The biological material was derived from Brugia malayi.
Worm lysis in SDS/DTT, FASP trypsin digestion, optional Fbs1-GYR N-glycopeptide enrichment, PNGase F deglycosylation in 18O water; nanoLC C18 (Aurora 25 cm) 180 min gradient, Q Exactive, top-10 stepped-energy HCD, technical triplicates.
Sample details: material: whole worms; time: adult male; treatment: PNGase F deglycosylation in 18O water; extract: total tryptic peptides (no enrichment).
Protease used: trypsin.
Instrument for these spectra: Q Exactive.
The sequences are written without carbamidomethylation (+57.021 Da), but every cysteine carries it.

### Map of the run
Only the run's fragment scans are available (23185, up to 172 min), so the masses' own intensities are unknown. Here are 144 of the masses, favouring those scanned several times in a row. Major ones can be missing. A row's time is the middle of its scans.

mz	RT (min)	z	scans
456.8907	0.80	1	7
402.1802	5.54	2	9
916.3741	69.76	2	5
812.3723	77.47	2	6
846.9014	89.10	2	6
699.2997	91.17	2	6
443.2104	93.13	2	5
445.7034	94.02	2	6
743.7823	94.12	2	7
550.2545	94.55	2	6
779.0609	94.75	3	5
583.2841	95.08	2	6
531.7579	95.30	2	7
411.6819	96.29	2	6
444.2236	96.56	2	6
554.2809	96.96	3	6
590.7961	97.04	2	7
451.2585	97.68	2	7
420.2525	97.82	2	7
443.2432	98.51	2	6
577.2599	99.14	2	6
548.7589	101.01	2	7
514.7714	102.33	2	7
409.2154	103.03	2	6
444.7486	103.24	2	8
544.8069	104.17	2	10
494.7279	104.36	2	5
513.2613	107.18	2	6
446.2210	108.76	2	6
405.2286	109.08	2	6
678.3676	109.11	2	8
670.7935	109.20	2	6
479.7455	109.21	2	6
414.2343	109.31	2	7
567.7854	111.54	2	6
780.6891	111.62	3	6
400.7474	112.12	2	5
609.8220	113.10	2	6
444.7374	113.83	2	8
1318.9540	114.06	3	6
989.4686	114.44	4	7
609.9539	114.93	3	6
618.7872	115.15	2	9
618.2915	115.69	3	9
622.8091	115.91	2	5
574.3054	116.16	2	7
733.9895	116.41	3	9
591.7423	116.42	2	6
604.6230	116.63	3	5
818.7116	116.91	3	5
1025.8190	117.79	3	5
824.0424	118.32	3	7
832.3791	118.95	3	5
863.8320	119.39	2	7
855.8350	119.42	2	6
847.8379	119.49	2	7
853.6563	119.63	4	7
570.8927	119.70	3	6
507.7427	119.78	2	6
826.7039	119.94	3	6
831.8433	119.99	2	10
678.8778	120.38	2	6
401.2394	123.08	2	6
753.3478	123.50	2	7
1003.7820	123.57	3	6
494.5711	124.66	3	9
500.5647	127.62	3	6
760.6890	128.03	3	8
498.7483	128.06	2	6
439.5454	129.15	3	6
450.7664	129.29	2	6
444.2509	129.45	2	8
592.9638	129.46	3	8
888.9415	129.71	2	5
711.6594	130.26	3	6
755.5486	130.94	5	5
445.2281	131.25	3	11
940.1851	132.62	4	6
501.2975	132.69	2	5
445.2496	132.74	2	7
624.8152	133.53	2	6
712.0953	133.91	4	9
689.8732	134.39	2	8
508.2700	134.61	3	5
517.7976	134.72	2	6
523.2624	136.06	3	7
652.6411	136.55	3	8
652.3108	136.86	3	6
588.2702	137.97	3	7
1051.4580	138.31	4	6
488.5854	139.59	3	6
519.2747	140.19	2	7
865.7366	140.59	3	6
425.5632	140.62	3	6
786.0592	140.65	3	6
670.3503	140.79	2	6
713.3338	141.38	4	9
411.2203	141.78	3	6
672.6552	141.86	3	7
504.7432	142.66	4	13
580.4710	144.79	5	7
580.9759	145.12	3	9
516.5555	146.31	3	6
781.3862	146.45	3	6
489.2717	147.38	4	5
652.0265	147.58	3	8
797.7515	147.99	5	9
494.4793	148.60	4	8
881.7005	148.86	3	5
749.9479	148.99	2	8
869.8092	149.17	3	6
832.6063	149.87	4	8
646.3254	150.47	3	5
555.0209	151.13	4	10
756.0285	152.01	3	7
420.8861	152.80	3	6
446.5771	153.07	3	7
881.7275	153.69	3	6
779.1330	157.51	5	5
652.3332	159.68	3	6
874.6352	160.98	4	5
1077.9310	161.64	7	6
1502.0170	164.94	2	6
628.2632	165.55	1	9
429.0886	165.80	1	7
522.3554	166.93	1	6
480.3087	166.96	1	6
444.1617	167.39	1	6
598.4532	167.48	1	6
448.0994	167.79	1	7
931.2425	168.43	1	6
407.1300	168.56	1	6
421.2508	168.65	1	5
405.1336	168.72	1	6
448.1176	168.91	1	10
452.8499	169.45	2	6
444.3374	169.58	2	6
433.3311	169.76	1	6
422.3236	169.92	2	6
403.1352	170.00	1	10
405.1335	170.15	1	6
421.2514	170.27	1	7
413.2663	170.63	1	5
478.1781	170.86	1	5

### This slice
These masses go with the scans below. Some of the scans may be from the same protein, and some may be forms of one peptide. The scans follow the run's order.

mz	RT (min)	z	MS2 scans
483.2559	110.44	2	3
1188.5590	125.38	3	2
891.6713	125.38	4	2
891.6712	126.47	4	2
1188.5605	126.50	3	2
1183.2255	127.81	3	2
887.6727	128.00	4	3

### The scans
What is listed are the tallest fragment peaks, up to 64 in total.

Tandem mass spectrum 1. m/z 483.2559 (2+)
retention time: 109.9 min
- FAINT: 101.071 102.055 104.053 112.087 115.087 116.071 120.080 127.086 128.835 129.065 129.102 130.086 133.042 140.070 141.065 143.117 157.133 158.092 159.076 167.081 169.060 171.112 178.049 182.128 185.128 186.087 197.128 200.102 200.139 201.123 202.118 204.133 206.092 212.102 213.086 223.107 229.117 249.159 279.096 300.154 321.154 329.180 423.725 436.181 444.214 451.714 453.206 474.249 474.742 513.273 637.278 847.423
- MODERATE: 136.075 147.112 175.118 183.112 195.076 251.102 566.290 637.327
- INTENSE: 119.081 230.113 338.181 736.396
Rank 1: no confident match

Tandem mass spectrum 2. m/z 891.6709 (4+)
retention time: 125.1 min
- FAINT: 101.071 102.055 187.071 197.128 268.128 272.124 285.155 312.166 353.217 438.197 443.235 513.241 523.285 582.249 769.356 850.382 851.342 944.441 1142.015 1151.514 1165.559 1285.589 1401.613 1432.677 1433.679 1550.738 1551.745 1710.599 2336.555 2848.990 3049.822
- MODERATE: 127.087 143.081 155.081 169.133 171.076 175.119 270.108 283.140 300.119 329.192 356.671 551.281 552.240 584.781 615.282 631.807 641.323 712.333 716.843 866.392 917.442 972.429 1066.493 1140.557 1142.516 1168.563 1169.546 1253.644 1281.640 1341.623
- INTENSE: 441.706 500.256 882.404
Rank 1: GEP(ox)GRP(ox)ASSTPVLPGDPGQP(ox)GEP(ox)GPP(ox)GLP(ox)GPDGNPGR
Confidence in the match: about even
Also possible: GEP(ox)GRP(ox)ASSTPVLPGDP(ox)GQPGEP(ox)GPP(ox)GLP(ox)GPDGNPGR, less likely
The peaks do not settle the modification site.
Protein: BMA-COL-109, isoform c (Bma-col-109, A0A0K0JN33), if the peptide is right
Peaks accounted for, taking the likeliest candidate: y9++ 441.706; y9 882.404; y5 500.256; b13 1281.640; b13++ 641.323; y15++ 716.843; internal-P(ox)G 171.076; y7++ 356.671; internal-PGQ 283.140; internal-PGD 270.108; b28++ 1341.623; internal-PGDPGQ 552.240; y6 615.282; y3 329.192; b24-H2O++ 1142.516; internal-P(ox)G-CO 143.081; y7 712.333; y13++ 631.807; y18++ 866.392; internal-PG 155.081; b22++ 1066.493; internal-P(ox)GPP(ox)GL 551.281; a13 1253.644; internal-PV-CO 169.133; b10 972.429; a12 1140.557; y1 175.119; b12++ 584.781; internal-PG-CO 127.087; b3 300.119; b12 1168.563; y36+++ 1169.546; internal-P(ox)GPP(ox)G 438.197; a10 944.441; imm E 102.055; y8 769.356; internal-P(ox)GP 268.128; y15 iso1 1433.679; b16 iso1 1551.745; y3-NH3 312.166; y15 1432.677; y4 443.235; y24++ 1142.015; b16 1550.738; y12 1165.559; b2 187.071; a3 272.124; internal-PV 197.128; internal-PGQP(ox)GE 582.249; imm Q 101.071; b5 513.241

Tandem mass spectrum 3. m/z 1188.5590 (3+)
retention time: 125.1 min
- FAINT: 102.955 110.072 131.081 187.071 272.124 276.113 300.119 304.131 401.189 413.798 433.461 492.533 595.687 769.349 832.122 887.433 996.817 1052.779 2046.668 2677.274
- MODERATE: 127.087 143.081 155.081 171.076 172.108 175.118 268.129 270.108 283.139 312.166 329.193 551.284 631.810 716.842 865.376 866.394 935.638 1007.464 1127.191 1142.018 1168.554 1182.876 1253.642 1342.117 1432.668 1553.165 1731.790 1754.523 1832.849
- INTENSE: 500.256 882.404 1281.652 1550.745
Rank 1: GEP(ox)GRPASSTP(ox)VLPGDPGQP(ox)GEP(ox)GP(ox)PGLP(ox)GPDGNPGR
Confidence in the match: less likely
Also possible: GEP(ox)GRP(ox)ASSTPVLPGDPGQP(ox)GEP(ox)GP(ox)PGLP(ox)GPDGNPGR, less likely; GEPGRP(ox)ASSTP(ox)VLPGDPGQP(ox)GEP(ox)GPP(ox)GLP(ox)GPDGNPGR, less likely
The peaks do not settle the modification site.
Protein: BMA-COL-109, isoform c (Bma-col-109, A0A0K0JN33), if the peptide is right
Peaks accounted for, taking the likeliest candidate: y5 500.256; y9 882.404; b16 1550.745; b13 1281.652; a13 1253.642; y24++ 1142.018; y15++ 716.842; y15 1432.668; y21++ 1007.464; y3 329.193; internal-PGD 270.108; y18++ 866.394; y3-NH3 312.166; internal-PGQ 283.139; internal-P(ox)G 171.076; y1 175.118; y18 1731.790; b12 1168.554; y13++ 631.810; internal-GP(ox)P 268.129; y9-NH3 865.376; internal-PG 155.081; internal-PG-CO 127.087; internal-P(ox)G-CO 143.081; precursor-NH3+++ 1182.876; internal-P(ox)GP(ox)PGL 551.284; y8 769.349; b2 187.071; b3 300.119; a3 272.124

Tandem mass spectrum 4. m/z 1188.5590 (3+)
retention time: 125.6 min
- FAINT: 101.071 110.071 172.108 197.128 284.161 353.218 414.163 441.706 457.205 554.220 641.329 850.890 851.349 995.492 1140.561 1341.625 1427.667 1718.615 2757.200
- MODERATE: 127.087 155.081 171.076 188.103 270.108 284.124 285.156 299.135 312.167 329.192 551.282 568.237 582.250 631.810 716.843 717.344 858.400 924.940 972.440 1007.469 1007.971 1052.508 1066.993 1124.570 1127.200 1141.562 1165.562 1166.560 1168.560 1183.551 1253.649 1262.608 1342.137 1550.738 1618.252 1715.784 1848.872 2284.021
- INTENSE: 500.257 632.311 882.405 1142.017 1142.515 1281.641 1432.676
Rank 1: GEP(ox)GRP(ox)ASSTPVLPGDP(ox)GQPGEP(ox)GPP(ox)GLP(ox)GPDGNPGR
Confidence in the match: about even
Protein: BMA-COL-109, isoform c (Bma-col-109, A0A0K0JN33), if the peptide is right
Peaks accounted for: y9 882.405; b13 1281.641; y5 500.257; b24-H2O++ 1142.515; y15 1432.676; b13-H2O++ 632.311; y24++ 1142.017; b16 1550.738; internal-P(ox)GQ 299.135; y18++ 858.400; y21++ iso1 1007.971; a13 1253.649; y3 329.192; y15++ iso1 717.344; internal-P(ox)G 171.076; y15++ 716.843; y13++ 631.810; internal-PGD 270.108; internal-PG 155.081; b12 1168.560; y18 1715.784; b28++ iso1 1342.137; internal-PGDP(ox)GQ 568.237; internal-PGE 284.124; internal-P(ox)GPP(ox)GL 551.282; b10 972.440; y21++ 1007.469; y13 1262.608; b19 1848.872; b34++ 1618.252; y3-NH3 312.167; y12 iso1 1166.560; y11 1052.508; y12 1165.562; internal-PG-CO 127.087; b19++ 924.940; internal-P(ox)GQPGE 582.250; b24-H2O 2284.021; imm Q 101.071; internal-DP(ox)GQ 414.163; internal-P(ox)GPDGN 554.220; internal-PV 197.128; y10 995.492; b28++ 1341.625; y9++ 441.706; a12 1140.561; b13++ 641.329; internal-P(ox)GL 284.161

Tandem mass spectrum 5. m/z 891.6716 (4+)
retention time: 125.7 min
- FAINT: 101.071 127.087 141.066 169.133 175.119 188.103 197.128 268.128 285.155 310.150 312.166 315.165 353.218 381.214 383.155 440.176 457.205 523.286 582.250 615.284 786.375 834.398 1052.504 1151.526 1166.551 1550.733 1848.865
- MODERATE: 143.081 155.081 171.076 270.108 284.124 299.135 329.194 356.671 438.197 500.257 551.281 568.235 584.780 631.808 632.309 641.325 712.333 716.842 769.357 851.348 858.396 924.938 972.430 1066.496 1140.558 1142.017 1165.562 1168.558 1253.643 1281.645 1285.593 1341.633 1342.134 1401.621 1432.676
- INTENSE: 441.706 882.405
Rank 1: GEP(ox)GRP(ox)ASSTPVLPGDP(ox)GQPGEP(ox)GPP(ox)GLP(ox)GPDGNPGR
Confidence in the match: less likely
Protein: BMA-COL-109, isoform c (Bma-col-109, A0A0K0JN33), if the peptide is right
Peaks accounted for: y9++ 441.706; y9 882.405; y15++ 716.842; b28++ iso1 1342.134; y5 500.257; b13++ 641.325; internal-P(ox)G 171.076; b13 1281.645; y24++ 1142.017; internal-PGE 284.124; internal-P(ox)GQ 299.135; y15 1432.676; internal-PGDP(ox)GQ 568.235; y13++ iso1 632.309; y7++ 356.671; y13++ 631.808; b28++ 1341.633; internal-PGD 270.108; b22++ 1066.496; b12 1168.558; internal-P(ox)GPP(ox)GL 551.281; b19++ 924.938; y8 769.357; b12++ 584.780; y3 329.194; y12 1165.562; y7 712.333; internal-PG 155.081; a13 1253.643; b10 972.430; y18++ 858.396; a12 1140.558; internal-P(ox)G-CO 143.081; internal-P(ox)GPP(ox)G 438.197; y1 175.119; internal-PGDP(ox)G 440.176; b24++ 1151.526; internal-PV-CO 169.133; y6 615.284; internal-P(ox)GP 268.128; internal-PV 197.128; imm Q 101.071; b16 1550.733; internal-PG-CO 127.087; y3-NH3 312.166; internal-P(ox)GQPGE 582.250; internal-PGDP(ox) 383.155; b19 1848.865; internal-PP(ox)GL 381.214; y11 1052.504

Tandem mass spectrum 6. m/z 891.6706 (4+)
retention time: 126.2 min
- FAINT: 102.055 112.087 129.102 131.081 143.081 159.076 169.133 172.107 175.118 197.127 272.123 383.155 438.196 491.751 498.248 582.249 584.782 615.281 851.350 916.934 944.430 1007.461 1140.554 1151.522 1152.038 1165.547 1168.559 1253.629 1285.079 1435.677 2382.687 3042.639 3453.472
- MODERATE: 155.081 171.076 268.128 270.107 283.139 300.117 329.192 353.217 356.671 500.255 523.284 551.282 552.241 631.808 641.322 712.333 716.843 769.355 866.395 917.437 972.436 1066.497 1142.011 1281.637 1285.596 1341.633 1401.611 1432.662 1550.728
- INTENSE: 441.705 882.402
Rank 1: GEP(ox)GRP(ox)ASSTPVLPGDPGQP(ox)GEP(ox)GPP(ox)GLP(ox)GPDGNPGR
Confidence in the match: less likely
Protein: BMA-COL-109, isoform c (Bma-col-109, A0A0K0JN33), if the peptide is right
Peaks accounted for: y9 882.402; y9++ 441.705; b13++ 641.322; y5 500.255; y13++ 631.808; y15++ 716.843; b13 1281.637; internal-P(ox)G 171.076; y24++ 1142.011; b28++ 1341.633; internal-PGQ 283.139; internal-PGDPGQ 552.241; y8 769.355; internal-PGD 270.107; internal-P(ox)GPP(ox)GL 551.282; y18++ 866.395; b22++ 1066.497; b10 972.436; y7 712.333; b16 1550.728; y15 1432.662; b19++ iso1 917.437; b3 300.117; internal-PG 155.081; y7++ 356.671; y3 329.192; internal-P(ox)GP 268.128; b19++ 916.934; y1 175.118; b27++ 1285.079; y12 1165.547; b12++ 584.782; imm E 102.055; internal-P(ox)GPD 383.155; b12 1168.559; a12 1140.554; internal-P(ox)G-CO 143.081; y6 615.281; a2 159.076; internal-PGQP(ox)GE 582.249; y21++ 1007.461; internal-PV 197.127; b24++ 1151.522; a3 272.123; internal-P(ox)GPP(ox)G 438.196; y10++ 498.248; internal-PV-CO 169.133; imm R-NH3 112.087

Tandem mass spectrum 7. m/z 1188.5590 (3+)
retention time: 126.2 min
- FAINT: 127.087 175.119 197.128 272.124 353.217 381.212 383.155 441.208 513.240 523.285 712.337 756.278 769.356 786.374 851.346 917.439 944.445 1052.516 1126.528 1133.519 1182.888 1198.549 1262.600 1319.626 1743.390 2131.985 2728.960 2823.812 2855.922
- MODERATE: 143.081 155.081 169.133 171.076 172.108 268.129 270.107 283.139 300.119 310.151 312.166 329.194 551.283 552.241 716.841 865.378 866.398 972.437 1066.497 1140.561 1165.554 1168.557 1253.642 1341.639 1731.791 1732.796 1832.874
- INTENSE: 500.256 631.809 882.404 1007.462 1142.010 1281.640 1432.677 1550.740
Rank 1: GEP(ox)GRP(ox)ASSTPVLPGDPGQP(ox)GEP(ox)GPP(ox)GLP(ox)GPDGNPGR
Confidence in the match: more likely than not
Protein: BMA-COL-109, isoform c (Bma-col-109, A0A0K0JN33), if the peptide is right
Peaks accounted for: y9 882.404; b13 1281.640; b16 1550.740; y5 500.256; y15 1432.677; y24++ 1142.010; y21++ 1007.462; y13++ 631.809; internal-P(ox)G 171.076; y18++ 866.398; y15++ 716.841; a13 1253.642; y18 iso1 1732.796; internal-PGD 270.107; internal-PGQ 283.139; b12 1168.557; y12 1165.554; y18 1731.791; b19 1832.874; internal-PGDPGQ 552.241; y3 329.194; a12 1140.561; b3 300.119; internal-PG 155.081; internal-P(ox)GPP(ox)GL 551.283; b22++ 1066.497; b28++ 1341.639; y3-NH3 312.166; b10 972.437; y9-NH3 865.378; internal-P(ox)G-CO 143.081; internal-PV-CO 169.133; internal-P(ox)GP 268.129; internal-PV 197.128; y7 712.337; precursor-NH3+++ 1182.888; y13 1262.600; y25++ 1198.549; y1 175.119; internal-PP(ox)GL 381.212; b22 2131.985; y11 1052.516; y14 1319.626; internal-P(ox)GPD 383.155; b5 513.240; internal-PG-CO 127.087; y35+++ 1126.528; a3 272.124; a10 944.445; y8 769.356

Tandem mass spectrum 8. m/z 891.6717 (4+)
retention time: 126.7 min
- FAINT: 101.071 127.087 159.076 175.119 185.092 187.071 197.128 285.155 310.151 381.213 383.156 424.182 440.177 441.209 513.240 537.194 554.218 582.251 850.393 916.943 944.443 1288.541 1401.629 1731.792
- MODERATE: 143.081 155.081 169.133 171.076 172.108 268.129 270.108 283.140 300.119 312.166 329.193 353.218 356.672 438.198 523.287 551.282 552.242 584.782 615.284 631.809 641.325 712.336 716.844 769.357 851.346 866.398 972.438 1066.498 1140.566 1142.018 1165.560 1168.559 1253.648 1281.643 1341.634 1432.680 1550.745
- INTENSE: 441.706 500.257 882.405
Rank 1: GEP(ox)GRP(ox)ASSTPVLPGDPGQP(ox)GEP(ox)GPP(ox)GLP(ox)GPDGNPGR
Confidence in the match: about even
Protein: BMA-COL-109, isoform c (Bma-col-109, A0A0K0JN33), if the peptide is right
Peaks accounted for: y9++ 441.706; y9 882.405; y5 500.257; internal-P(ox)G 171.076; b13 1281.643; b13++ 641.325; y15++ 716.844; internal-PGQ 283.140; internal-PGD 270.108; y13++ 631.809; internal-PGDPGQ 552.242; b28++ 1341.634; a13 1253.648; y3 329.193; y7++ 356.672; y8 769.357; internal-P(ox)G-CO 143.081; y24++ 1142.018; y15 1432.680; b3 300.119; b16 1550.745; b22++ 1066.498; y12 1165.560; internal-P(ox)GPP(ox)GL 551.282; y7 712.336; internal-PG 155.081; a12 1140.566; b12 1168.559; internal-P(ox)GPP(ox)G 438.198; internal-PV-CO 169.133; b10 972.438; b12++ 584.782; internal-P(ox)GP 268.129; y6 615.284; y3-NH3 312.166; y18++ 866.398; y1 175.119; internal-PV 197.128; b19++ 916.943; internal-PG-CO 127.087; internal-PGQP(ox)GE 582.251; internal-P(ox)GPD 383.156; internal-PP(ox)GL 381.213; b2 187.071; imm Q 101.071; b5 513.240; y18 1731.792; a10 944.443; internal-P(ox)GPDG 440.177; internal-PGDPG 424.182; a2 159.076; internal-P(ox)GPDGN 554.218; internal-P(ox)A 185.092

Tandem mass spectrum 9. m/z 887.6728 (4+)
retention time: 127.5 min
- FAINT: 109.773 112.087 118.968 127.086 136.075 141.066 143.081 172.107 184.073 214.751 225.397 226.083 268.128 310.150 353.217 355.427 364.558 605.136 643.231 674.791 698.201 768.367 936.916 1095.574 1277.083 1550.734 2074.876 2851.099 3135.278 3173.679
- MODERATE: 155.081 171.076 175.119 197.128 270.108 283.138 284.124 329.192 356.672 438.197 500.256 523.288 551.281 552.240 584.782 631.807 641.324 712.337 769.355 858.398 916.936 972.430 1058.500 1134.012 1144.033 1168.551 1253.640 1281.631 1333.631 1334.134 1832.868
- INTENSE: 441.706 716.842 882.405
Rank 1: GEP(ox)GRP(ox)ASSTPVLPGDPGQPGEP(ox)GP(ox)PGLP(ox)GPDGNPGR
Confidence in the match: less likely
Also possible: GEPGRP(ox)ASSTP(ox)VLPGDPGQPGEP(ox)GPP(ox)GLP(ox)GPDGNPGR, less likely; GEP(ox)GRPASSTP(ox)VLPGDPGQPGEP(ox)GP(ox)PGLP(ox)GPDGNPGR, less likely
The peaks do not settle the modification site.
Protein: BMA-COL-109, isoform c (Bma-col-109, A0A0K0JN33), if the peptide is right
Peaks accounted for, taking the likeliest candidate: y9++ 441.706; y9 882.405; y15++ 716.842; b28++ iso1 1334.134; y5 500.256; y13++ 631.807; internal-PGQ 283.138; internal-P(ox)G 171.076; internal-PGD 270.108; b13 1281.631; internal-PGE 284.124; internal-PGDPGQ 552.240; internal-PG 155.081; y8 769.355; b28++ 1333.631; y7++ 356.672; y3 329.192; y18++ 858.398; b22++ 1058.500; b13++ 641.324; internal-P(ox)GP(ox)PGL 551.281; y1 175.119; b19++ 916.936; y24++ 1134.012; a13 1253.640; internal-PV 197.128; b12++ 584.782; internal-P(ox)GP(ox)PG 438.197; b10 972.430; y7 712.337; b19 1832.868; b12 1168.551; b16 1550.734; internal-GP(ox)P 268.128; internal-PG-CO 127.086; b27++ 1277.083; internal-P(ox)G-CO 143.081; imm R-NH3 112.087

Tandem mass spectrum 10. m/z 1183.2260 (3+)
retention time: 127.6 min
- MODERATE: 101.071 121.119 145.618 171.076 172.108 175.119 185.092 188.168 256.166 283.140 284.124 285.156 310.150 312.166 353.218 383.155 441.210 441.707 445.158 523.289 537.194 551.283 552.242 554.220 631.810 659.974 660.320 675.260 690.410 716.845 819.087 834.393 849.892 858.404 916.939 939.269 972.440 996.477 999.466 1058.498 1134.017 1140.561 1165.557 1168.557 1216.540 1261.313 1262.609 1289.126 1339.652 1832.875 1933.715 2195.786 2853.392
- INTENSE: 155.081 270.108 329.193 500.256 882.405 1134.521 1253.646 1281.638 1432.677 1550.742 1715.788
Rank 1: GEP(ox)GRP(ox)ASSTPVLPGDPGQPGEP(ox)GPP(ox)GLP(ox)GPDGNPGR
Confidence in the match: about even
Protein: BMA-COL-109, isoform c (Bma-col-109, A0A0K0JN33), if the peptide is right
Peaks accounted for: y9 882.405; y5 500.256; b16 1550.742; b13 1281.638; y15 1432.677; b24-H2O++ 1134.521; internal-PGD 270.108; a13 1253.646; y18 1715.788; internal-PG 155.081; y3 329.193; internal-PGQ 283.140; y18++ 858.404; b12 1168.557; internal-P(ox)G 171.076; y13++ 631.810; y21++ 999.466; y24++ 1134.017; y15++ 716.845; y1 175.119; internal-PGDPGQ 552.242; a12 1140.561; internal-PGE 284.124; b10 972.440; y3-NH3 312.166; y12 1165.557; y9++ 441.707; b19 1832.875; b19++ 916.939; internal-P(ox)GPD 383.155; internal-P(ox)GPDGN 554.220; y13 1262.609; b22++ 1058.498; internal-P(ox)A 185.092; internal-P(ox)GPP(ox)GL 551.283; y18-NH3++ 849.892; imm Q 101.071; y14++ 660.320

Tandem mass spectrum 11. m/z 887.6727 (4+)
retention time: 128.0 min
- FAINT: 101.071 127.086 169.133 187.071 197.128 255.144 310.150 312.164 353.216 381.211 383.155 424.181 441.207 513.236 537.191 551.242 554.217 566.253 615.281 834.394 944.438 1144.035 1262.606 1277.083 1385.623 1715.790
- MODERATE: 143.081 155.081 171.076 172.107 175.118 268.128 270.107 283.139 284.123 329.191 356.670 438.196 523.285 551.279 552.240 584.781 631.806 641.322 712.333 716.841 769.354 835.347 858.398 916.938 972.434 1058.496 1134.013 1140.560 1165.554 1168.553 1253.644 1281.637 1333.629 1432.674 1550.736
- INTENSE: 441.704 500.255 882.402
Rank 1: GEP(ox)GRP(ox)ASSTPVLPGDPGQPGEP(ox)GPP(ox)GLP(ox)GPDGNPGR
Confidence in the match: about even
Protein: BMA-COL-109, isoform c (Bma-col-109, A0A0K0JN33), if the peptide is right
Peaks accounted for: y9 882.402; y9++ 441.704; y5 500.255; y15++ 716.841; b13 1281.637; y13++ 631.806; b13++ 641.322; internal-PGQ 283.139; internal-PGDPGQ 552.240; internal-PGD 270.107; y3 329.191; internal-P(ox)G 171.076; internal-PGE 284.123; internal-PG 155.081; y15 1432.674; y24++ 1134.013; a13 1253.644; y8 769.354; b28++ 1333.629; b16 1550.736; b12 1168.553; y7++ 356.670; a12 1140.560; b22++ 1058.496; y7 712.333; b19++ 916.938; y18++ 858.398; b10 972.434; internal-P(ox)GPP(ox)GL 551.279; internal-P(ox)G-CO 143.081; internal-P(ox)GPP(ox)G 438.196; b12++ 584.781; y12 1165.554; y1 175.118; internal-P(ox)GP 268.128; y6 615.281; internal-PV 197.128; internal-PG-CO 127.086; y3-NH3 312.164; internal-PV-CO 169.133; internal-PGQPGE 566.253; imm Q 101.071; y18 1715.790; internal-P(ox)GPD 383.155; internal-PP(ox)GL 381.211; b5 513.236; a10 944.438; b2 187.071; b27++ 1277.083; y13 1262.606; internal-PGEP(ox)GP 551.242; internal-PGDPG 424.181; internal-P(ox)GPDGN 554.217

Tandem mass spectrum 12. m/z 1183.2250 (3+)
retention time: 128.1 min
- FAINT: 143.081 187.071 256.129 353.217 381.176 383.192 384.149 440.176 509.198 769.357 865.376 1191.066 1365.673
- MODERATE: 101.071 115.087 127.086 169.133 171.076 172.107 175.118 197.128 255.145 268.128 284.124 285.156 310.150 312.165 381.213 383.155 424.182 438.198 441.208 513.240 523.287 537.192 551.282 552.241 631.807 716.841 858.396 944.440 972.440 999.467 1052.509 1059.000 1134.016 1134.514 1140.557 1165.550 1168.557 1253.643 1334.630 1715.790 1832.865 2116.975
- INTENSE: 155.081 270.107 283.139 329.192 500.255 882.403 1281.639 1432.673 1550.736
Rank 1: GEP(ox)GRP(ox)ASSTPVLPGDPGQPGEP(ox)GPP(ox)GLP(ox)GPDGNPGR
Confidence in the match: about even
Protein: BMA-COL-109, isoform c (Bma-col-109, A0A0K0JN33), if the peptide is right
Peaks accounted for: y9 882.403; y5 500.255; b13 1281.639; y15 1432.673; b16 1550.736; internal-PG 155.081; internal-PGQ 283.139; y3 329.192; internal-PGD 270.107; internal-P(ox)G 171.076; y18 1715.790; y24++ iso1 1134.514; a13 1253.643; y13++ 631.807; y21++ 999.467; y18++ 858.396; internal-PGDPGQ 552.241; y3-NH3 312.165; a12 1140.557; y12 1165.550; b12 1168.557; y15++ 716.841; y1 175.118; internal-PGE 284.124; y24++ 1134.016; internal-P(ox)GPP(ox)GL 551.282; imm Q 101.071; a10 944.440; internal-PG-CO 127.086; internal-PV-CO 169.133; b10 972.440; internal-P(ox)GP 268.128; b5 513.240; internal-PV 197.128; internal-P(ox)GPP(ox)G 438.198; internal-PGDPG 424.182; b19 1832.865; y11 1052.509; internal-PP(ox)GL 381.213; internal-P(ox)GPD 383.155; internal-P(ox)GPP(ox) 381.176; internal-P(ox)G-CO 143.081; internal-P(ox)GPDG 440.176; y8 769.357; internal-LPGD 383.192; internal-PDGN 384.149; b2 187.071; y9-NH3 865.376

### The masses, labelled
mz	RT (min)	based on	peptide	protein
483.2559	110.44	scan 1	unknown	-
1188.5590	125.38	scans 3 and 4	GEP(ox)GRP(ox)ASSTPVLPGDP(ox)GQPGEP(ox)GPP(ox)GLP(ox)GPDGNPGR (only a guess)	Bma-col-109, if the peptide is right
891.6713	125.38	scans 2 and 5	GEP(ox)GRP(ox)ASSTPVLPGDPGQP(ox)GEP(ox)GPP(ox)GLP(ox)GPDGNPGR (uncertain)	Bma-col-109, if the peptide is right
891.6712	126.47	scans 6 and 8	GEP(ox)GRP(ox)ASSTPVLPGDPGQP(ox)GEP(ox)GPP(ox)GLP(ox)GPDGNPGR (only a guess)	Bma-col-109, if the peptide is right
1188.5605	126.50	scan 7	GEP(ox)GRP(ox)ASSTPVLPGDPGQP(ox)GEP(ox)GPP(ox)GLP(ox)GPDGNPGR (uncertain)	Bma-col-109, if the peptide is right
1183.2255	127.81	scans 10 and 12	GEP(ox)GRP(ox)ASSTPVLPGDPGQPGEP(ox)GPP(ox)GLP(ox)GPDGNPGR (only a guess)	Bma-col-109, if the peptide is right
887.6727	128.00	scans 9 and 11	GEP(ox)GRP(ox)ASSTPVLPGDPGQPGEP(ox)GPP(ox)GLP(ox)GPDGNPGR (only a guess)	Bma-col-109, if the peptide is right